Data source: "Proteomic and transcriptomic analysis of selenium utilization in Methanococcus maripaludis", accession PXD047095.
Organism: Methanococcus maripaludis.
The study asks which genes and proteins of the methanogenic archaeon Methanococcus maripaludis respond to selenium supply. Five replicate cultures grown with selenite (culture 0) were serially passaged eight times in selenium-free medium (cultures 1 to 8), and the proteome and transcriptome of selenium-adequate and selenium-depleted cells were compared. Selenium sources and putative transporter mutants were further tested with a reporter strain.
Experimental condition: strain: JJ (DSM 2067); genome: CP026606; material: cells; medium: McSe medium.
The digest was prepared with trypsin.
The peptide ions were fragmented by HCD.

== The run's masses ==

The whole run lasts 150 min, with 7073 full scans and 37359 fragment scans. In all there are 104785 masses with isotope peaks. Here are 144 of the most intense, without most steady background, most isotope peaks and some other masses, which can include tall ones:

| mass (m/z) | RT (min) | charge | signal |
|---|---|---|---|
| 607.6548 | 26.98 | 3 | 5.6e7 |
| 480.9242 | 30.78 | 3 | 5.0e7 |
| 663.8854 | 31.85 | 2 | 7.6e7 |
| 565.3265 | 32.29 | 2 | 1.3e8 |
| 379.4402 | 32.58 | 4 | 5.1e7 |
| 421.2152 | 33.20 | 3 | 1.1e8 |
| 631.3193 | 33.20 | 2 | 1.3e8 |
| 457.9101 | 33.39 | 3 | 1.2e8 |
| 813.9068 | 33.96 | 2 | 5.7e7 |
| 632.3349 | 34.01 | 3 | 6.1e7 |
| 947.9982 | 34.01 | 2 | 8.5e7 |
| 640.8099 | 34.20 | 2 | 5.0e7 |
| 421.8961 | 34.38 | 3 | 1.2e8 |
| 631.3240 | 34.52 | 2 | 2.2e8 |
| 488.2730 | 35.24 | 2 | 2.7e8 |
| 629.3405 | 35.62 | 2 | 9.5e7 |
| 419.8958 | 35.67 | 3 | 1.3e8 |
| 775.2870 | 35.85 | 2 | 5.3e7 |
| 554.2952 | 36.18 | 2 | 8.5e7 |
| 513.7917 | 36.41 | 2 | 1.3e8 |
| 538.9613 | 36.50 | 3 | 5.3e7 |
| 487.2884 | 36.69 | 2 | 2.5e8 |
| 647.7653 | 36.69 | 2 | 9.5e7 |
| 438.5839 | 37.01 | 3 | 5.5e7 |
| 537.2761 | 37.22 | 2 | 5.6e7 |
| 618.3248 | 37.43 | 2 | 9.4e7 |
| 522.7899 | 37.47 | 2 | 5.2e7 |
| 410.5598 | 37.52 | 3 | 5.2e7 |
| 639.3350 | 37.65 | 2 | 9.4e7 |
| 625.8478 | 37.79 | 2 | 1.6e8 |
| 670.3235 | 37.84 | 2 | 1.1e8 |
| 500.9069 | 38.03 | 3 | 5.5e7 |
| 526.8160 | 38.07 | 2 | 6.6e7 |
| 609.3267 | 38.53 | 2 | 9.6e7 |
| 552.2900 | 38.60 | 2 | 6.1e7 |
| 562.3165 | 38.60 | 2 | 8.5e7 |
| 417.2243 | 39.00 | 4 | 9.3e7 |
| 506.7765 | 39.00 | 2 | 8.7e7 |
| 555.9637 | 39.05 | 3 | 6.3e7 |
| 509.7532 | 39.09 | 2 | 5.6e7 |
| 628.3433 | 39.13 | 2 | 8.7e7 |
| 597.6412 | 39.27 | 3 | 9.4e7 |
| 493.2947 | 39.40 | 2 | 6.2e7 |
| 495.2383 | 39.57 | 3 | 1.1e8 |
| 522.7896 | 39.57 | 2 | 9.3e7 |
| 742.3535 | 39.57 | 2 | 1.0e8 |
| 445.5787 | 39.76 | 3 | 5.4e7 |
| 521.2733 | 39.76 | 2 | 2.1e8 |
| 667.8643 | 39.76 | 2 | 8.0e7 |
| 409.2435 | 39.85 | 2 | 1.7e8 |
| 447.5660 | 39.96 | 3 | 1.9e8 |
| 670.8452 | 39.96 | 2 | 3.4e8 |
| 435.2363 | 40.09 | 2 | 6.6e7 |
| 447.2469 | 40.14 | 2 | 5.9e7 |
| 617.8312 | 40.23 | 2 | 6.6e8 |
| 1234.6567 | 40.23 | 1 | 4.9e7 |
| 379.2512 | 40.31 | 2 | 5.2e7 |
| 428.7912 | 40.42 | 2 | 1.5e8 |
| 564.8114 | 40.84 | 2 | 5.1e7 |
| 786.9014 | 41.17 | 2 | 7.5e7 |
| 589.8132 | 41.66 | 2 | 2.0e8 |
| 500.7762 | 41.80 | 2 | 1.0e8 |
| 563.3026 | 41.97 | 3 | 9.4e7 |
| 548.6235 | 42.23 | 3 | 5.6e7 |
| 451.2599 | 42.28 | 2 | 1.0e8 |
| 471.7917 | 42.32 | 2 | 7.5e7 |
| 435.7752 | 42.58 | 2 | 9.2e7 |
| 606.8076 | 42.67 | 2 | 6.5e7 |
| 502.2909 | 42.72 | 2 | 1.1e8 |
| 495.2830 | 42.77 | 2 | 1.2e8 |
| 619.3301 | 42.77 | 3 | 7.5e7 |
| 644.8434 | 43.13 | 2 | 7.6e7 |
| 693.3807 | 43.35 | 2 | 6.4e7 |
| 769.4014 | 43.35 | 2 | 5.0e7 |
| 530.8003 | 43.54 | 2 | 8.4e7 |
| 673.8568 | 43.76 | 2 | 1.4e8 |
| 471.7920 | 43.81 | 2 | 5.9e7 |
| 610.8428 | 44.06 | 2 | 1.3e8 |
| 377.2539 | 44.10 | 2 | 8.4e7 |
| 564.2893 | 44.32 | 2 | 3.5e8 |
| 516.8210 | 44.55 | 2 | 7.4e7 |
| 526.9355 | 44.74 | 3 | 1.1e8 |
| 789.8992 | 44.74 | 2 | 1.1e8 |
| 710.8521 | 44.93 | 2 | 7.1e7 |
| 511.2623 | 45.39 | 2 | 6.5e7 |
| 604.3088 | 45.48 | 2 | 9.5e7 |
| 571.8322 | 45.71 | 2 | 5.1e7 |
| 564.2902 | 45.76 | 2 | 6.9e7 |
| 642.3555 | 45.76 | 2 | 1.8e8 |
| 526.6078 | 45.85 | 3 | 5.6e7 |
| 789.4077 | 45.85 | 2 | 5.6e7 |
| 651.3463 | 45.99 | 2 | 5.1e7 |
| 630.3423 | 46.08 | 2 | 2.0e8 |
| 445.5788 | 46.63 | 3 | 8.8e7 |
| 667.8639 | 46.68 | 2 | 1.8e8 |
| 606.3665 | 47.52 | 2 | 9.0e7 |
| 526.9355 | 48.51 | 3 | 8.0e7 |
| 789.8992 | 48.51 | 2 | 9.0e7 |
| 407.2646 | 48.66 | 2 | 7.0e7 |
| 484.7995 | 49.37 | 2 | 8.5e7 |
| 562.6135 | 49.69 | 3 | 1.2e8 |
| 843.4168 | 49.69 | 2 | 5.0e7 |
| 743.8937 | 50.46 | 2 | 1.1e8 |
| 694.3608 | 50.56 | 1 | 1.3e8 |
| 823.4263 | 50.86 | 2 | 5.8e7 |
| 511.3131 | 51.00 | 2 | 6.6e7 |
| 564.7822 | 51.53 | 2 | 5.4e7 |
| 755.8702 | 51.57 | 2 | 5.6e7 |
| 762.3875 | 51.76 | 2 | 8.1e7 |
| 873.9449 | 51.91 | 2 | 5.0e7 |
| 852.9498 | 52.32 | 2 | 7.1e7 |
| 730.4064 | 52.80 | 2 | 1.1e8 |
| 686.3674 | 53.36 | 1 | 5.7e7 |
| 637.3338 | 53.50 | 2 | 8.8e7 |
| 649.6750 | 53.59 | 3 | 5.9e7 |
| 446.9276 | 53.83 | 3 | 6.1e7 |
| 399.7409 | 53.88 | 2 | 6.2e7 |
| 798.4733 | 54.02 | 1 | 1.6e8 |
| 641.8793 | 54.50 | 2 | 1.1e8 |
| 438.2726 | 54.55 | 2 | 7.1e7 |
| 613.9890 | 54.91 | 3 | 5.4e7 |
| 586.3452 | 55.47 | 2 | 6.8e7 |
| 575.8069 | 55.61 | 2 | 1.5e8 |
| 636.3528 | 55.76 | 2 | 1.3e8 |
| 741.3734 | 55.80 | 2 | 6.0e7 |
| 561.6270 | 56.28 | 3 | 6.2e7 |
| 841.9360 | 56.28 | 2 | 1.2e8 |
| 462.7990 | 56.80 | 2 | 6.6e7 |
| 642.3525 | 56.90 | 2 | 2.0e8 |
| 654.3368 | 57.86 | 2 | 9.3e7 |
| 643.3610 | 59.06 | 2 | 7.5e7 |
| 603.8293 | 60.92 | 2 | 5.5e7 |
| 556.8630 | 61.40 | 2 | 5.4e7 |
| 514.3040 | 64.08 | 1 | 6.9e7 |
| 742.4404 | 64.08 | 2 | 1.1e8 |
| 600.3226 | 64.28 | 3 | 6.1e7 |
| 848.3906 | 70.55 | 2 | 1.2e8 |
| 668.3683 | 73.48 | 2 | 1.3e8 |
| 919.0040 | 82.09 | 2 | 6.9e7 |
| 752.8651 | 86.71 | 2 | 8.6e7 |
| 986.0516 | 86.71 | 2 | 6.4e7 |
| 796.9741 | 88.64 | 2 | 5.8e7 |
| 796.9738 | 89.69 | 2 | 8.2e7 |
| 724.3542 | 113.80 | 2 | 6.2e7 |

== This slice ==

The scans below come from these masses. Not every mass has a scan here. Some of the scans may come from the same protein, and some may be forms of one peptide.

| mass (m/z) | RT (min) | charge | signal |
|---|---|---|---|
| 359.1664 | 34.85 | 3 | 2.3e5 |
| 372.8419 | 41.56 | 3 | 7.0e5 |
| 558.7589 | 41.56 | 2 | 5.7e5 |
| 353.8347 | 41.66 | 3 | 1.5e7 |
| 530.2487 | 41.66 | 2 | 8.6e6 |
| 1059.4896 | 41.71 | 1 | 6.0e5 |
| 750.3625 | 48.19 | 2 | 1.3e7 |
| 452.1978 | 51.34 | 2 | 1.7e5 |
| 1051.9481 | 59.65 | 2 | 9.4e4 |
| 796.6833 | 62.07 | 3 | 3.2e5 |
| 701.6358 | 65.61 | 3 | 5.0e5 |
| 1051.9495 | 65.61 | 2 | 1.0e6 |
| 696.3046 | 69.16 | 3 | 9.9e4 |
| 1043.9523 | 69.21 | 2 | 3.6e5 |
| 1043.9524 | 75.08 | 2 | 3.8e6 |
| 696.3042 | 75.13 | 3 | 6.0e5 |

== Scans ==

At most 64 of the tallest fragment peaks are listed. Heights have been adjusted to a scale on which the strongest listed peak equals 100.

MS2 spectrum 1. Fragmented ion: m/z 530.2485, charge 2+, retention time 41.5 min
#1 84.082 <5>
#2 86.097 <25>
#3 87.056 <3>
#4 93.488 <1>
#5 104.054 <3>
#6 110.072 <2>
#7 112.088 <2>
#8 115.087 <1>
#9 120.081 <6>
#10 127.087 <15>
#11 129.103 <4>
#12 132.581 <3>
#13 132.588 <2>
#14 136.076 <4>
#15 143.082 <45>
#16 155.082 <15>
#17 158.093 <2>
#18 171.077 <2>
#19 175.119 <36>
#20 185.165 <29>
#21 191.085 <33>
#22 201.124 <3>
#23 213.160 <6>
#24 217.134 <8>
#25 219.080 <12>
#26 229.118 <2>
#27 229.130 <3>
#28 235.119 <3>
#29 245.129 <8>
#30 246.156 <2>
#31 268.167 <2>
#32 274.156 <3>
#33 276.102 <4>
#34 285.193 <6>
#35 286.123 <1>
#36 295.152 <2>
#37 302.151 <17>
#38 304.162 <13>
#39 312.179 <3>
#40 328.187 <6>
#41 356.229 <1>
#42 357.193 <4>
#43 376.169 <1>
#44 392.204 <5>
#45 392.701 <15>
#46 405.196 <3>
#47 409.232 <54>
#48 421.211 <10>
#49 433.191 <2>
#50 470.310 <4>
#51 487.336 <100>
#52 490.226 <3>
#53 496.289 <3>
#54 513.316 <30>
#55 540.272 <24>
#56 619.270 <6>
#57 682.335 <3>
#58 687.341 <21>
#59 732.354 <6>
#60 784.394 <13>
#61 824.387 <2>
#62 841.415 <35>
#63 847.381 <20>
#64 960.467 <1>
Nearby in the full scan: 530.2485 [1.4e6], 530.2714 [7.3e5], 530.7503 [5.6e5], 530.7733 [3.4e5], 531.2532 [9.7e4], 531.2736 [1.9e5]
Fragment annotation:
| m/z | ion |
|---|---|
| 175.119 | y1 +R |
| 312.179 | y2 +H |
| 409.232 | y3 +P |
| 540.272 | y4 +M |
| 687.341 | y5 +F |
| 784.394 | y6 +P |
| 392.701 | y6^2 |
| 841.415 | y7 +G |
| 421.211 | y7^2 |
| 219.080 | b2 +SM |
| 276.102 | b3 +G |
| 158.093 | y1-NH3 |
| 295.152 | y2-NH3 |
| 392.204 | y3-NH3 |
| 824.387 | y7-NH3 |
| 191.085 | a2 |
| 286.123 | internal MGP |
| 302.151 | internal GPF |
| 376.169 | internal PFM |
| 433.191 | internal MGPF |
| 104.054 | Imm-M |
| 110.072 | Imm-H |
| 112.088 | Imm-R-NH3 |
| 120.081 | Imm-F |
Proposed peptide: SMGPFMPHR
Certainty: confident
Source protein: Fructose-1,6-bisphosphate aldolase/phosphatase (fbp, A0A2L1C9W3)

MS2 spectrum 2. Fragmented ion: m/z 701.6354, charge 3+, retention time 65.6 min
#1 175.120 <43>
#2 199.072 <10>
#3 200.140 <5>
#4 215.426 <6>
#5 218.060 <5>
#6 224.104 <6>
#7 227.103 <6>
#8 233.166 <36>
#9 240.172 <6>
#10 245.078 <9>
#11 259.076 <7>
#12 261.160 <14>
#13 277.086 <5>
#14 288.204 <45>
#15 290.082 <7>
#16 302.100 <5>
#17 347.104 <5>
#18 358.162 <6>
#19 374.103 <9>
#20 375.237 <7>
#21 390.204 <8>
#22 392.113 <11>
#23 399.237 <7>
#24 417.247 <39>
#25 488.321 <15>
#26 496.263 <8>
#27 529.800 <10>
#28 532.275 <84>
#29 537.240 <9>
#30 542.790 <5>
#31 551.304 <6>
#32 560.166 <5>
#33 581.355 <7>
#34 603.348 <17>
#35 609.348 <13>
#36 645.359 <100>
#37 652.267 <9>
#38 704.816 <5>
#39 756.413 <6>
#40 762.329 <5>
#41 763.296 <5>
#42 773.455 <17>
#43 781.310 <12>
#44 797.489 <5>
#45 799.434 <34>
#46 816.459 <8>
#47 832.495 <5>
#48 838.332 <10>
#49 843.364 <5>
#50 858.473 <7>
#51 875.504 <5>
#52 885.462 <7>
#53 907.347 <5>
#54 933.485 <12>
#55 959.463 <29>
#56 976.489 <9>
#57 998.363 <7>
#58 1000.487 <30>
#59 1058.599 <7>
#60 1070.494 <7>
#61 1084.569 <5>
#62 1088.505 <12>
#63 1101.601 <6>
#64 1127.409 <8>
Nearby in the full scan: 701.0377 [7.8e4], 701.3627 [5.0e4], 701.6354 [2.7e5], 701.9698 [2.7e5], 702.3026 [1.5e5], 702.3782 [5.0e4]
Fragment annotation:
| m/z | ion |
|---|---|
| 175.120 | y1 +R |
| 288.204 | y2 +I |
| 417.247 | y3 +E |
| 532.275 | y4 +D |
| 645.359 | y5 +L |
| 816.459 | y6 +K(+43.01) |
| 976.489 | y7 +C(+57.02) |
| 261.160 | b2 +FL |
| 390.204 | b3 +E |
| 537.240 | b4 +M(+15.99) |
| 652.267 | b5 +D |
| 781.310 | b6 +E |
| 838.332 | b7 +G |
| 998.363 | b8 +C(+57.02) |
| 1127.409 | b9 +E |
| 399.237 | y3-H2O |
| 799.434 | y6-NH3 |
| 959.463 | y7-NH3 |
| 1088.505 | y8-NH3 |
| 763.296 | b6-H2O |
| 233.166 | a2 |
| 218.060 | internal GC(+57.02) |
| 245.078 | internal DE |
| 259.076 | internal EM(+15.99)-H2O |
| 277.086 | internal EM(+15.99) |
| 290.082 | internal C(+57.02)E |
| 302.100 | internal DEG |
| 347.104 | internal EGC(+57.02) |
| 358.162 | internal LDE |
| 374.103 | internal EM(+15.99)D-H2O |
| 392.113 | internal EM(+15.99)D |
Proposed peptide: FLEM(+15.99)DEGC(+57.02)EC(+57.02)K(+43.01)LDEIR
Certainty: fairly confident
Source protein: Fructose-1,6-bisphosphate aldolase/phosphatase (fbp, A0A2L1C9W3)

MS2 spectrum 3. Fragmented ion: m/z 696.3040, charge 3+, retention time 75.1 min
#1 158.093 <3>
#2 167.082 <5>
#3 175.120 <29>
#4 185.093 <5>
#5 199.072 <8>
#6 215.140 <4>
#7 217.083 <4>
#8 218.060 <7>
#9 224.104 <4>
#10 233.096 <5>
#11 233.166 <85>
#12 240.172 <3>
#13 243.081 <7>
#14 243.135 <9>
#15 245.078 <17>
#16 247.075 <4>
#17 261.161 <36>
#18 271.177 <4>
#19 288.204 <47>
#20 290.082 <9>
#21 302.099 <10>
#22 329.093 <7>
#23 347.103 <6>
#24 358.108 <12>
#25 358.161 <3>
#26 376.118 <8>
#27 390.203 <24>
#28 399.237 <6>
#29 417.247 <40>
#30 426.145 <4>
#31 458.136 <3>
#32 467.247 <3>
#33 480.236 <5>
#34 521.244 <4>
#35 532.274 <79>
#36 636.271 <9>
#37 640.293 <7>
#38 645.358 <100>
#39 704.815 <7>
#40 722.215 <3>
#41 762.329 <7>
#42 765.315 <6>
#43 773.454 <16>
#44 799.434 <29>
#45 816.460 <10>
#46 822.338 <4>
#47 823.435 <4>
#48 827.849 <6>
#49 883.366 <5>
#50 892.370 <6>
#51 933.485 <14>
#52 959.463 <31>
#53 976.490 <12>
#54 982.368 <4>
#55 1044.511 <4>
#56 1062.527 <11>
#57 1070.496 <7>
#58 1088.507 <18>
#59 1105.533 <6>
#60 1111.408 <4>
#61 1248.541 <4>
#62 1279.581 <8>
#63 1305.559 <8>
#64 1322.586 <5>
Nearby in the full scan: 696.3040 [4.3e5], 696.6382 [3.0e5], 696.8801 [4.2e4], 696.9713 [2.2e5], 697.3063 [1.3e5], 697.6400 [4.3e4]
Against scan 2, the neutral mass is about 15.99 Da lighter. Shared peaks include that scan's b3, y1, y2, y3, y4, y5, y6 and y7. Moved by the same mass: scan 2's b4 to 521.244, b5 to 636.271, b6 to 765.315, b7 to 822.338, b8 to 982.368.
Fragment annotation:
| m/z | ion |
|---|---|
| 175.120 | y1 +R |
| 288.204 | y2 +I |
| 417.247 | y3 +E |
| 532.274 | y4 +D |
| 645.358 | y5 +L |
| 816.460 | y6 +K(+43.01) |
| 976.490 | y7 +C(+57.02) |
| 1105.533 | y8 +E |
| 1322.586 | y10 +GC(+57.02) |
| 261.161 | b2 +FL |
| 390.203 | b3 +E |
| 521.244 | b4 +M |
| 636.271 | b5 +D |
| 765.315 | b6 +E |
| 822.338 | b7 +G |
| 982.368 | b8 +C(+57.02) |
| 1111.408 | b9 +E |
| 158.093 | y1-NH3 |
| 271.177 | y2-NH3 |
| 399.237 | y3-H2O |
| 799.434 | y6-NH3 |
| 959.463 | y7-NH3 |
| 480.236 | y7-NH3^2 |
| 1088.507 | y8-NH3 |
| 1248.541 | y9-NH3 |
| 1305.559 | y10-NH3 |
| 233.166 | a2 |
| 215.140 | internal LE-CO |
| 217.083 | internal DE-CO |
| 218.060 | internal GC(+57.02) |
| 243.135 | internal LE |
| 245.078 | internal DE |
| 247.075 | internal MD |
| 290.082 | internal C(+57.02)E |
| 302.099 | internal DEG |
| 329.093 | internal EGC(+57.02)-H2O |
| 347.103 | internal EGC(+57.02) |
| 358.108 | internal EMD-H2O |
| 358.161 | internal LDE |
| 376.118 | internal EMD |
Proposed peptide: FLEMDEGC(+57.02)EC(+57.02)K(+43.01)LDEIR
Certainty: fairly confident
Source protein: Fructose-1,6-bisphosphate aldolase/phosphatase (fbp, A0A2L1C9W3)

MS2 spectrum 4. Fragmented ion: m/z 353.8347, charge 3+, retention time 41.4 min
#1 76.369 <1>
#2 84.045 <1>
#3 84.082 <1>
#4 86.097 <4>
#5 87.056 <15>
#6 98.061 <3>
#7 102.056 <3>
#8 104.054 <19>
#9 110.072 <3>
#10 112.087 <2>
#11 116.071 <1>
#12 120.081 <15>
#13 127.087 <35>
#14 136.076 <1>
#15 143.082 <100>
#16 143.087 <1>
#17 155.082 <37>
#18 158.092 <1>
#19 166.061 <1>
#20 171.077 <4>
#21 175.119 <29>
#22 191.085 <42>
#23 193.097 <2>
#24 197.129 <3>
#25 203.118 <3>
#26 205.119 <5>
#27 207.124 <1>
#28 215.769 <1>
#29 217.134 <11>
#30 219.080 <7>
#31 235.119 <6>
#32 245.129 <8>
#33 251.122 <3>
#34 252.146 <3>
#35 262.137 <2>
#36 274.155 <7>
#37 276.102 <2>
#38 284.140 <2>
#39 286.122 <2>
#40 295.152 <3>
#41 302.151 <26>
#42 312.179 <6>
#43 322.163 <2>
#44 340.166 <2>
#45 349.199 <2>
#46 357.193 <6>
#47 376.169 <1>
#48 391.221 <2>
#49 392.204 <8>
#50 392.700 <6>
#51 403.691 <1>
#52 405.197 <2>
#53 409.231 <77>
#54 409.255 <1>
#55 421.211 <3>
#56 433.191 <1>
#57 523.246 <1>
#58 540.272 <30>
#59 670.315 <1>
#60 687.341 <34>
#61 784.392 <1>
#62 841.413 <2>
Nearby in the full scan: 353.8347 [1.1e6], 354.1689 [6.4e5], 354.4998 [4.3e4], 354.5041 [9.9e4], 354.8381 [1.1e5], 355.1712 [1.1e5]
The same neutral mass as scan 1, at another charge and at about the same time. Shared peaks include scan 1's y2, y3, y4, y5, y6, y6^2, y7 and y7^2.
Fragment annotation:
| m/z | ion |
|---|---|
| 175.119 | y1 +R |
| 312.179 | y2 +H |
| 409.231 | y3 +P |
| 205.119 | y3^2 |
| 540.272 | y4 +M |
| 687.341 | y5 +F |
| 784.392 | y6 +P |
| 392.700 | y6^2 |
| 262.137 | y6^3 |
| 841.413 | y7 +G |
| 421.211 | y7^2 |
| 219.080 | b2 +SM |
| 276.102 | b3 +G |
| 158.092 | y1-NH3 |
| 295.152 | y2-NH3 |
| 391.221 | y3-H2O |
| 392.204 | y3-NH3 |
| 523.246 | y4-NH3 |
| 670.315 | y5-NH3 |
| 191.085 | a2 |
| 127.087 | internal GP-CO |
| 155.082 | internal GP |
| 207.124 | internal PH-CO |
| 217.134 | internal PF-CO |
| 235.119 | internal PH |
| 245.129 | internal PF |
| 286.122 | internal MGP |
| 302.151 | internal GPF |
| 376.169 | internal PFM |
| 433.191 | internal MGPF |
| 104.054 | Imm-M |
| 110.072 | Imm-H |
| 112.087 | Imm-R-NH3 |
| 120.081 | Imm-F |
Proposed peptide: SMGPFMPHR
Certainty: confident
Source protein: Fructose-1,6-bisphosphate aldolase/phosphatase (fbp, A0A2L1C9W3)

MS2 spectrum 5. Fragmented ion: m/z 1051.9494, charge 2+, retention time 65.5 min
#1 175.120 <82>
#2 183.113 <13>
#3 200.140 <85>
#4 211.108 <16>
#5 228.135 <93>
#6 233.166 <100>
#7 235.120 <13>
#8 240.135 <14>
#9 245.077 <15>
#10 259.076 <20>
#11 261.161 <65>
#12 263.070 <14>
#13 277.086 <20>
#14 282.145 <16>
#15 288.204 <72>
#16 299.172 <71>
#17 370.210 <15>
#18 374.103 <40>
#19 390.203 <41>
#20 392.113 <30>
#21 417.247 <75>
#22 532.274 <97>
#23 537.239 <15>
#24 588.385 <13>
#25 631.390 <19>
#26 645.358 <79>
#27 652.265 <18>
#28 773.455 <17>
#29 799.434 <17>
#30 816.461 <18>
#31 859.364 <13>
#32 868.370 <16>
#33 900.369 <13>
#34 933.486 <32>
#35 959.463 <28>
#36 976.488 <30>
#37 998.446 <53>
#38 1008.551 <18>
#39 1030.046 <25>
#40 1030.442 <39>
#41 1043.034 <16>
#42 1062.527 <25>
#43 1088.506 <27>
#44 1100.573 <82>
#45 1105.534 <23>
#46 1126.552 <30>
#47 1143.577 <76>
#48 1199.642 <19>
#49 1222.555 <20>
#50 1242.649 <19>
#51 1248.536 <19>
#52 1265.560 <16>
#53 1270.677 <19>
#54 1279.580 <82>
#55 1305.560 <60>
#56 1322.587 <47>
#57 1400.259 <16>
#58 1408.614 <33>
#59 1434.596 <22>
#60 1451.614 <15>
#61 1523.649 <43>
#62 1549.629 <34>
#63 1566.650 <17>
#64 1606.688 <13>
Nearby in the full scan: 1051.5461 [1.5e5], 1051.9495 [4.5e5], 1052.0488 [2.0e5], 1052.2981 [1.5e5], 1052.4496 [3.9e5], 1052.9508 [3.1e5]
The same neutral mass as scan 2, in a different charge state and at about the same time. Shared peaks include scan 2's b5, y1, y2, y3, y4, y5, y6 and y7.
Fragment annotation:
| m/z | ion |
|---|---|
| 175.120 | y1 +R |
| 288.204 | y2 +I |
| 417.247 | y3 +E |
| 532.274 | y4 +D |
| 645.358 | y5 +L |
| 816.461 | y6 +K(+43.01) |
| 976.488 | y7 +C(+57.02) |
| 1105.534 | y8 +E |
| 1265.560 | y9 +C(+57.02) |
| 1322.587 | y10 +G |
| 1566.650 | y12 +DE |
| 261.161 | b2 +FL |
| 390.203 | b3 +E |
| 537.239 | b4 +M(+15.99) |
| 652.265 | b5 +D |
| 799.434 | y6-NH3 |
| 959.463 | y7-NH3 |
| 1088.506 | y8-NH3 |
| 1248.536 | y9-NH3 |
| 1305.560 | y10-NH3 |
| 1434.596 | y11-NH3 |
| 1549.629 | y12-NH3 |
| 233.166 | a2 |
| 245.077 | internal DE |
| 259.076 | internal EM(+15.99)-H2O |
| 263.070 | internal M(+15.99)D |
| 277.086 | internal EM(+15.99) |
| 374.103 | internal EM(+15.99)D-H2O |
| 392.113 | internal EM(+15.99)D |
Proposed peptide: FLEM(+15.99)DEGC(+57.02)EC(+57.02)K(+43.01)LDEIR
Certainty: fairly confident
Source protein: Fructose-1,6-bisphosphate aldolase/phosphatase (fbp, A0A2L1C9W3)

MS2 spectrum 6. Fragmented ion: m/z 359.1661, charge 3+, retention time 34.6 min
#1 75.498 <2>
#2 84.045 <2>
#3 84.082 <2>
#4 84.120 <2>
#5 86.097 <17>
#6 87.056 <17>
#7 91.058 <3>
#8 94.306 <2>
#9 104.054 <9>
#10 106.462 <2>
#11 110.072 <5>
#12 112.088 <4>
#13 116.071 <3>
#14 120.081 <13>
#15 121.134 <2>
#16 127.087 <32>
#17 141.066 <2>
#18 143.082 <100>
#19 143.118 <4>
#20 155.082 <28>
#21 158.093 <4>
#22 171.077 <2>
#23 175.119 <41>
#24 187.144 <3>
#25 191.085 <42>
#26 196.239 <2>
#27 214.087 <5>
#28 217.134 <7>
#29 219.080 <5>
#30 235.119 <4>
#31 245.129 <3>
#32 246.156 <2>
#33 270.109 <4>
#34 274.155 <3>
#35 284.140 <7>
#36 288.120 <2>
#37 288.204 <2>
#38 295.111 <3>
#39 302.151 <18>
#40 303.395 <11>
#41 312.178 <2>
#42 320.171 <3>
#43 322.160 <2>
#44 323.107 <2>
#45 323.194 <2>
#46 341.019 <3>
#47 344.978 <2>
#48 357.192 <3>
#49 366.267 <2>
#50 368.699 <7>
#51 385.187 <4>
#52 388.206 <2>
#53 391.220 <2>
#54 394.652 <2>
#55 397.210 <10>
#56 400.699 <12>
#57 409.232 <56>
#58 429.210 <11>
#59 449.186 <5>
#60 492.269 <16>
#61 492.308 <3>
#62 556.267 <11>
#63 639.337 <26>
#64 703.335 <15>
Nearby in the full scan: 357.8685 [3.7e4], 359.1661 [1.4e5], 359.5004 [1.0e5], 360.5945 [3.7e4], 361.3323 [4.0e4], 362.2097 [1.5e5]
Relative to scan 1, the neutral mass is about 15.99 Da heavier. Recurring here: scan 1's b2, y1, y2 and y3. Moved by the same mass, divided by the ion's charge: scan 1's y4 to 556.267, y5 to 703.335, y6^2 to 400.699, y7^2 to 429.210.
Fragment annotation:
| m/z | ion |
|---|---|
| 175.119 | y1 +R |
| 312.178 | y2 +H |
| 409.232 | y3 +P |
| 556.267 | y4 +M(+15.99) |
| 703.335 | y5 +F |
| 400.699 | y6^2 +P |
| 429.210 | y7^2 +G |
| 219.080 | b2 +SM |
| 158.093 | y1-NH3 |
| 391.220 | y3-H2O |
| 492.269 | y4-CH4SO |
| 639.337 | y5-CH4SO |
| 368.699 | y6-CH4SO^2 |
| 397.210 | y7-CH4SO^2 |
| 191.085 | a2 |
| 302.151 | internal GPF |
| 449.186 | internal GPFM(+15.99) |
| 104.054 | Imm-M |
| 110.072 | Imm-H |
| 112.088 | Imm-R-NH3 |
| 120.081 | Imm-F |
Proposed peptide: SMGPFM(+15.99)PHR
Certainty: confident
Source protein: Fructose-1,6-bisphosphate aldolase/phosphatase (fbp, A0A2L1C9W3)

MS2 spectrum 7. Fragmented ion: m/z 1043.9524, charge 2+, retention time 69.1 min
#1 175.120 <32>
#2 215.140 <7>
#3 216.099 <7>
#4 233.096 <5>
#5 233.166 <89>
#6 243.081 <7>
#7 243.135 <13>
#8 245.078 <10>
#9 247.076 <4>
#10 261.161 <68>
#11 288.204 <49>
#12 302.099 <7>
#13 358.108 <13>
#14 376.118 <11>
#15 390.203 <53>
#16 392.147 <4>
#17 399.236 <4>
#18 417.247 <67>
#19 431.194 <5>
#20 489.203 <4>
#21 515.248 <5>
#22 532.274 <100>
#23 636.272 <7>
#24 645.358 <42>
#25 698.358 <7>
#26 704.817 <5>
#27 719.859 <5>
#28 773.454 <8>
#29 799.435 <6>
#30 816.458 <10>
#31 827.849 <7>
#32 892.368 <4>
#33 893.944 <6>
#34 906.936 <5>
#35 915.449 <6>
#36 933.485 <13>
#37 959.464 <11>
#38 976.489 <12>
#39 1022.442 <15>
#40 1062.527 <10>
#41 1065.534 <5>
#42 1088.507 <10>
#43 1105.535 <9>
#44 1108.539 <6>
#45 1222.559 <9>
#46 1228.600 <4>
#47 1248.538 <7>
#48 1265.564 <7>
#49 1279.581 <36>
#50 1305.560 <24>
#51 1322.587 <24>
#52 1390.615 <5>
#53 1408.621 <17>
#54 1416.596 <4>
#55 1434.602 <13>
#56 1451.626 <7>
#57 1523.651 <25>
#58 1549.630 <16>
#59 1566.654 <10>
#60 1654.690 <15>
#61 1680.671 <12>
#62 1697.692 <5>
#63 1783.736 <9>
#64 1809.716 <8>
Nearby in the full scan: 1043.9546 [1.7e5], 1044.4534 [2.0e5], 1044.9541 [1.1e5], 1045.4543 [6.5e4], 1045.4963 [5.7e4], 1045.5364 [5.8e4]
The same neutral mass as scan 3, in a different charge state, but 6 min earlier. Shared peaks include that scan's y2, y3, y4, y5, y6, y7, y8 and y10.
Fragment annotation:
| m/z | ion |
|---|---|
| 175.120 | y1 +R |
| 288.204 | y2 +I |
| 417.247 | y3 +E |
| 532.274 | y4 +D |
| 645.358 | y5 +L |
| 816.458 | y6 +K(+43.01) |
| 976.489 | y7 +C(+57.02) |
| 1105.535 | y8 +E |
| 1265.564 | y9 +C(+57.02) |
| 1322.587 | y10 +G |
| 1451.626 | y11 +E |
| 1566.654 | y12 +D |
| 1697.692 | y13 +M |
| 261.161 | b2 +FL |
| 390.203 | b3 +E |
| 636.272 | b5 +MD |
| 399.236 | y3-H2O |
| 515.248 | y4-NH3 |
| 799.435 | y6-NH3 |
| 959.464 | y7-NH3 |
| 1088.507 | y8-NH3 |
| 1248.538 | y9-NH3 |
| 1305.560 | y10-NH3 |
| 1434.602 | y11-NH3 |
| 1549.630 | y12-NH3 |
| 1680.671 | y13-NH3 |
| 1809.716 | y14-NH3 |
| 233.166 | a2 |
| 215.140 | internal LE-CO |
| 243.135 | internal LE |
| 245.078 | internal DE |
| 247.076 | internal MD |
| 302.099 | internal DEG |
| 358.108 | internal EMD-H2O |
| 376.118 | internal EMD |
| 489.203 | internal LEMD |
Proposed peptide: FLEMDEGC(+57.02)EC(+57.02)K(+43.01)LDEIR
Certainty: fairly confident
Source protein: Fructose-1,6-bisphosphate aldolase/phosphatase (fbp, A0A2L1C9W3)

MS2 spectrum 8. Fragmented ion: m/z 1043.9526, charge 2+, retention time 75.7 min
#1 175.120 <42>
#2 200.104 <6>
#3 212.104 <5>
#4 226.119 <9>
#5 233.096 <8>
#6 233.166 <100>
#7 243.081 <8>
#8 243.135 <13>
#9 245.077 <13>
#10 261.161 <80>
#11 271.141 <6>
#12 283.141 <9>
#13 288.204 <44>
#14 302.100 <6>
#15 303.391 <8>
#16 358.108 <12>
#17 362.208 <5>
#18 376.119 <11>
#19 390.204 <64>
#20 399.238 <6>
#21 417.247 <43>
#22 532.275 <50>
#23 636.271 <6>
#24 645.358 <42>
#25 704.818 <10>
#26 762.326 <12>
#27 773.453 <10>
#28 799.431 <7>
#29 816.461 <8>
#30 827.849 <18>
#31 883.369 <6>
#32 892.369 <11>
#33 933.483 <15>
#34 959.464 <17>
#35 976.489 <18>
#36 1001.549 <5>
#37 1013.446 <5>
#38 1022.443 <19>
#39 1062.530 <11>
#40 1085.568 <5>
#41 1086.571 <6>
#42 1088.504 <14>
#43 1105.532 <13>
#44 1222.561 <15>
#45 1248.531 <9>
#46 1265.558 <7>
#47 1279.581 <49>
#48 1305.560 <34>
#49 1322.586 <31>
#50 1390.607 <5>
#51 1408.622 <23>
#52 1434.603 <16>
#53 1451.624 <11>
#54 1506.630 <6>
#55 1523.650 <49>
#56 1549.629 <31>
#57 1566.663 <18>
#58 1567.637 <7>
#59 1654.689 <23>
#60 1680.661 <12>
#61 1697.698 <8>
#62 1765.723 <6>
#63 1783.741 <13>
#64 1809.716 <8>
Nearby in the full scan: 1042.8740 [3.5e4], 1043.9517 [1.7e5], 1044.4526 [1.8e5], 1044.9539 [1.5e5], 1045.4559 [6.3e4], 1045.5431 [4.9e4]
The same neutral mass and time as scan 3, whose y2, y3, y4, y5, y6, y7, y8 and y10 are here too. So it is probably the same peptide, though this scan can't settle it alone.
Fragment annotation: -
Proposed peptide: unassigned

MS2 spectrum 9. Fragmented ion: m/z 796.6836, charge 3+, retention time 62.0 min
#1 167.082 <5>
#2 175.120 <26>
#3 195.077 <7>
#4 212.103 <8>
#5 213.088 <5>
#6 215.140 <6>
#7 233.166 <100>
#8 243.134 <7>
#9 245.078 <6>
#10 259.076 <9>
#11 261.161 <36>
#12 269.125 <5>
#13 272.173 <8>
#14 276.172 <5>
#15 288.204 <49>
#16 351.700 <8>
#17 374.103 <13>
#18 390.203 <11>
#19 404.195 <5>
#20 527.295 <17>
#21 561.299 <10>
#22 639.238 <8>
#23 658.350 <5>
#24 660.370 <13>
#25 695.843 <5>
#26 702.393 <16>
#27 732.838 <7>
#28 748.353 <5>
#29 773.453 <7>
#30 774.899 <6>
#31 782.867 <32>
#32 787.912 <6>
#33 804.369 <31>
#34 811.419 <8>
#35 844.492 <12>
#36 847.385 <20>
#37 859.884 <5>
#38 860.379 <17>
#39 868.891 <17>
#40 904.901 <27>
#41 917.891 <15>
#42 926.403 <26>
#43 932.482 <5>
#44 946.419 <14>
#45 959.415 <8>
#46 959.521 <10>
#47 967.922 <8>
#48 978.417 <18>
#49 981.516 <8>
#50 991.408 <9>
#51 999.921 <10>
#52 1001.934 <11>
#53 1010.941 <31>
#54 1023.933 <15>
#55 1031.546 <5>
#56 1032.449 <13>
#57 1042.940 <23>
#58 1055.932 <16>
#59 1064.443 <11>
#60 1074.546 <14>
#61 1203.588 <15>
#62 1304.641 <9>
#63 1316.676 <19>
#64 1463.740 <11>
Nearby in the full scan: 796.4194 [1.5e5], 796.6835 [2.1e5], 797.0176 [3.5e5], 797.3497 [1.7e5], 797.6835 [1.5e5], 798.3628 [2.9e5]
Compared with scan 2, the neutral mass is about 285.14 Da heavier. Recurring here: that scan's b2, b3 and y1. Moved by the same mass: that scan's y3 to 702.393 (y5 here).
Fragment annotation:
| m/z | ion |
|---|---|
| 175.120 | y1 +R |
| 702.393 | y5 |
| 351.700 | y5^2 |
| 695.843 | y10^2 |
| 804.369 | y12^2 +GC(+57.02) |
| 868.891 | y13^2 +E |
| 926.403 | y14^2 +D |
| 999.921 | y15^2 +M(+15.99) |
| 1064.443 | y16^2 +E |
| 261.161 | b2 +FL |
| 390.203 | b3 +E |
| 1042.940 | b16^2 |
| 859.884 | y13-H2O^2 |
| 860.379 | y13-NH3^2 |
| 917.891 | y14-NH3^2 |
| 967.922 | y15-CH4SO^2 |
| 991.408 | y15-NH3^2 |
| 1032.449 | y16-CH4SO^2 |
| 1055.932 | y16-NH3^2 |
| 233.166 | a2 |
| 215.140 | internal LE-CO |
| 243.134 | internal LE |
| 245.078 | internal DE |
Proposed peptide: FLEM(+15.99)DEGC(+57.02)EC(+57.02)K(+43.01)LDEIRER
Certainty: leaning
Source protein: Fructose-1,6-bisphosphate aldolase/phosphatase (fbp, A0A2L1C9W3), if the peptide is right

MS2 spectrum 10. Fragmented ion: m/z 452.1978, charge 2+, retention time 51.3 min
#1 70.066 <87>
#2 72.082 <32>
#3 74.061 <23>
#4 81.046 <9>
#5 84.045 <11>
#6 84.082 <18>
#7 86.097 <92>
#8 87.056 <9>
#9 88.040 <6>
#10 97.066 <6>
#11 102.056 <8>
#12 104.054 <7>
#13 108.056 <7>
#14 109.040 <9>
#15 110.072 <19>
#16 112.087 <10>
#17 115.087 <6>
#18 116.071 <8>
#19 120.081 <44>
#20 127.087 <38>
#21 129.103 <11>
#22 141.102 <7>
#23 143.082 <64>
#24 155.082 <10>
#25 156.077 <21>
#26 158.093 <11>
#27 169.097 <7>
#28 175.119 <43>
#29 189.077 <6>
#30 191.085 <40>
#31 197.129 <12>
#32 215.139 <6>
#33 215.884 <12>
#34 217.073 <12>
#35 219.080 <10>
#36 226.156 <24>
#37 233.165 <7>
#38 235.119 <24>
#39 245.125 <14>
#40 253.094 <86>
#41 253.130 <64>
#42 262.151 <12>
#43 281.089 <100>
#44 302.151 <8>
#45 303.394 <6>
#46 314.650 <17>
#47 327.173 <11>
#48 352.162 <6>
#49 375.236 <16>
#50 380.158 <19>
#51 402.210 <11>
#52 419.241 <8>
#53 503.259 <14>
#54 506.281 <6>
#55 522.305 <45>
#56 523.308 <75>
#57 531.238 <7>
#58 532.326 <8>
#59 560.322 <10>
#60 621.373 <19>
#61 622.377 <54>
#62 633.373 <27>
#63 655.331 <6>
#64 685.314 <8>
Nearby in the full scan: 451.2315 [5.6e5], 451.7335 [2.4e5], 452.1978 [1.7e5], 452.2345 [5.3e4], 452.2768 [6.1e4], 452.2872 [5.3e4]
Compared with scan 4, the neutral mass is about 156.10 Da lighter. The peaks in common include that scan's b2. Moved by the same mass, divided by the ion's charge: scan 4's y2 to 156.077 (y1 here), y3 to 253.130 (y2 here), y5 to 531.238 (y4 here), y6^2 to 314.650 (y5^2 here), y7 to 685.314 (y6 here).
Fragment annotation:
| m/z | ion |
|---|---|
| 156.077 | y1 +H |
| 253.130 | y2 +P |
| 531.238 | y4 +FM |
| 314.650 | y5^2 +P |
| 685.314 | y6 +G |
| 219.080 | b2 +SM |
| 235.119 | y2-H2O |
| 191.085 | a2 |
| 302.151 | internal GPF |
| 70.066 | Imm-P |
| 104.054 | Imm-M |
| 110.072 | Imm-H |
| 120.081 | Imm-F |
Proposed peptide: SMGPFMPH
Certainty: leaning
Source protein: Fructose-1,6-bisphosphate aldolase/phosphatase (fbp, A0A2L1C9W3), if the peptide is right

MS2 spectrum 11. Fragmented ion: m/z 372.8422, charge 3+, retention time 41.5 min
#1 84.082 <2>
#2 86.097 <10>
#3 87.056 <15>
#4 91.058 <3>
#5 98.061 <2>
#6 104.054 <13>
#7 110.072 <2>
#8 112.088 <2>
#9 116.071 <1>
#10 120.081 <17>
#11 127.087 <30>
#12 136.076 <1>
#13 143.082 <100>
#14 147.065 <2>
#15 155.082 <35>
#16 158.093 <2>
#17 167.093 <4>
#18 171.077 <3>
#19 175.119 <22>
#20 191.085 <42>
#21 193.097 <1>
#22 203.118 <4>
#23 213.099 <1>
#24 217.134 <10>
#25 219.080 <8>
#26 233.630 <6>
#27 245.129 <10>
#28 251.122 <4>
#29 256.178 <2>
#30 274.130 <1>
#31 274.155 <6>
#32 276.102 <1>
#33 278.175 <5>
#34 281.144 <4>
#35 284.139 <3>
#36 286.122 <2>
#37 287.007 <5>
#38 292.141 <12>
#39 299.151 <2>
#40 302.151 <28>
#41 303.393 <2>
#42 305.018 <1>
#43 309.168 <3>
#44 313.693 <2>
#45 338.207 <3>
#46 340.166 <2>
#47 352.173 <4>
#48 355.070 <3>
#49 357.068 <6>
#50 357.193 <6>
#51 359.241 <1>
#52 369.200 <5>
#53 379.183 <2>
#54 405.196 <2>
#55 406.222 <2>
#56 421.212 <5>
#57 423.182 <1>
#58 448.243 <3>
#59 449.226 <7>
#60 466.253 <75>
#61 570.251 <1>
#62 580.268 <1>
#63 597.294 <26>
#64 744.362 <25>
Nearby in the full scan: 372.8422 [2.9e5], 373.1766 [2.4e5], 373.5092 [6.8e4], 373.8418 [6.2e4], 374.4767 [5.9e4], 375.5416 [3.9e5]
Relative to scan 1, the neutral mass is about 57.02 Da heavier. Shared peaks include scan 1's b2, b3 and y1. Moved by the same mass, divided by the ion's charge: scan 1's y2 to 369.200, y3 to 466.253, y4 to 597.294, y5 to 744.362, y6^2 to 421.212.
Fragment annotation:
| m/z | ion |
|---|---|
| 175.119 | y1 +R |
| 369.200 | y2 +H(+57.02) |
| 466.253 | y3 +P |
| 233.630 | y3^2 |
| 597.294 | y4 +M |
| 299.151 | y4^2 |
| 744.362 | y5 +F |
| 421.212 | y6^2 +P |
| 281.144 | y6^3 |
| 219.080 | b2 +SM |
| 276.102 | b3 +G |
| 158.093 | y1-NH3 |
| 352.173 | y2-NH3 |
| 448.243 | y3-H2O |
| 449.226 | y3-NH3 |
| 580.268 | y4-NH3 |
| 191.085 | a2 |
| 127.087 | internal GP-CO |
| 155.082 | internal GP |
| 217.134 | internal PF-CO |
| 245.129 | internal PF |
| 286.122 | internal MGP |
| 292.141 | internal PH(+57.02) |
| 302.151 | internal GPF |
| 423.182 | internal MPH(+57.02) |
| 570.251 | internal FMPH(+57.02) |
| 104.054 | Imm-M |
| 110.072 | Imm-H |
| 112.088 | Imm-R-NH3 |
| 120.081 | Imm-F |
Proposed peptide: SMGPFMPH(+57.02)R
Certainty: fairly confident
Source protein: Fructose-1,6-bisphosphate aldolase/phosphatase (fbp, A0A2L1C9W3)

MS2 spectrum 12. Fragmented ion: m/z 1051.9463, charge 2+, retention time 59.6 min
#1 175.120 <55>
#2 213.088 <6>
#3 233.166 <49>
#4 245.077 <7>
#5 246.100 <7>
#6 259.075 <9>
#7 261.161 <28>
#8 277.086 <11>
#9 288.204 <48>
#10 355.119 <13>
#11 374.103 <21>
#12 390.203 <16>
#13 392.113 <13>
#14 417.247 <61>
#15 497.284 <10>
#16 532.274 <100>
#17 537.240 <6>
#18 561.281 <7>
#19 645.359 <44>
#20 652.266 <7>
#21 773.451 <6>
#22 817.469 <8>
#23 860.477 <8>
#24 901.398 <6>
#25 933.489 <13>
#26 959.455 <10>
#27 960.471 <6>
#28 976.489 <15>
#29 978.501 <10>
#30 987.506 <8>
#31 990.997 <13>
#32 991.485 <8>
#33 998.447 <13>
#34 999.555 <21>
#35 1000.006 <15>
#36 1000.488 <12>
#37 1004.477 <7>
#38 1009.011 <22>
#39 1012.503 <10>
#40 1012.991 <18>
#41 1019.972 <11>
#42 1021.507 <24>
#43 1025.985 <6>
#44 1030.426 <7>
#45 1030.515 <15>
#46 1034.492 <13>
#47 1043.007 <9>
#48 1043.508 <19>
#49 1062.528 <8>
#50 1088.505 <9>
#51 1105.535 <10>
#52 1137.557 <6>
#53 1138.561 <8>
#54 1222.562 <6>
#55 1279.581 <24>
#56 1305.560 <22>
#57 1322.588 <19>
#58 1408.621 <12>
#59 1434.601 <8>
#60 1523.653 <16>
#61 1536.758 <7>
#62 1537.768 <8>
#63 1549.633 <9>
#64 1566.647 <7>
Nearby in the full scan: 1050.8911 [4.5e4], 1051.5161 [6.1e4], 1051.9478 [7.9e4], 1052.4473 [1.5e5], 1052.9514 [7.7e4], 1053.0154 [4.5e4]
Fragment annotation: -
Proposed peptide: none found

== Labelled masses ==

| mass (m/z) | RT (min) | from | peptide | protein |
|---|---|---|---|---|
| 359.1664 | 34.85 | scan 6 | SMGPFM(+15.99)PHR | fbp |
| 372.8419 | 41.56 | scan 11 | SMGPFMPH(+57.02)R | fbp |
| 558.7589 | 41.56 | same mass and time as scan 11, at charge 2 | SMGPFMPH(+57.02)R | fbp |
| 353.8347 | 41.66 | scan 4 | SMGPFMPHR | fbp |
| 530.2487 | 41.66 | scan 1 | SMGPFMPHR | fbp |
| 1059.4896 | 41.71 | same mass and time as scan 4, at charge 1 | SMGPFMPHR | fbp |
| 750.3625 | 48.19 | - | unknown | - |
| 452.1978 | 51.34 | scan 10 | SMGPFMPH (uncertain) | fbp, if the peptide is right |
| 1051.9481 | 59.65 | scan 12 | unknown | - |
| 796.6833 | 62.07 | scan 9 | FLEM(+15.99)DEGC(+57.02)EC(+57.02)K(+43.01)LDEIRER (uncertain) | fbp, if the peptide is right |
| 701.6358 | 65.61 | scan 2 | FLEM(+15.99)DEGC(+57.02)EC(+57.02)K(+43.01)LDEIR | fbp |
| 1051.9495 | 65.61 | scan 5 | FLEM(+15.99)DEGC(+57.02)EC(+57.02)K(+43.01)LDEIR | fbp |
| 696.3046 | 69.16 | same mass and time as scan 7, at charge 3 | FLEMDEGC(+57.02)EC(+57.02)K(+43.01)LDEIR | fbp |
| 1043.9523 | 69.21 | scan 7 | FLEMDEGC(+57.02)EC(+57.02)K(+43.01)LDEIR | fbp |
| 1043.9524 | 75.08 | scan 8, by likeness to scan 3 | FLEMDEGC(+57.02)EC(+57.02)K(+43.01)LDEIR | fbp |
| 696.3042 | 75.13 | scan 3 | FLEMDEGC(+57.02)EC(+57.02)K(+43.01)LDEIR | fbp |

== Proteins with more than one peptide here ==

- Scans 1, 2, 3, 4, 5, 6, 7 and 11: 2 peptides of Fructose-1,6-bisphosphate aldolase/phosphatase (fbp, A0A2L1C9W3). These scans cover residues 332-340 and 362-377 of its 383 residues. Scans 9 and 10 may belong here too.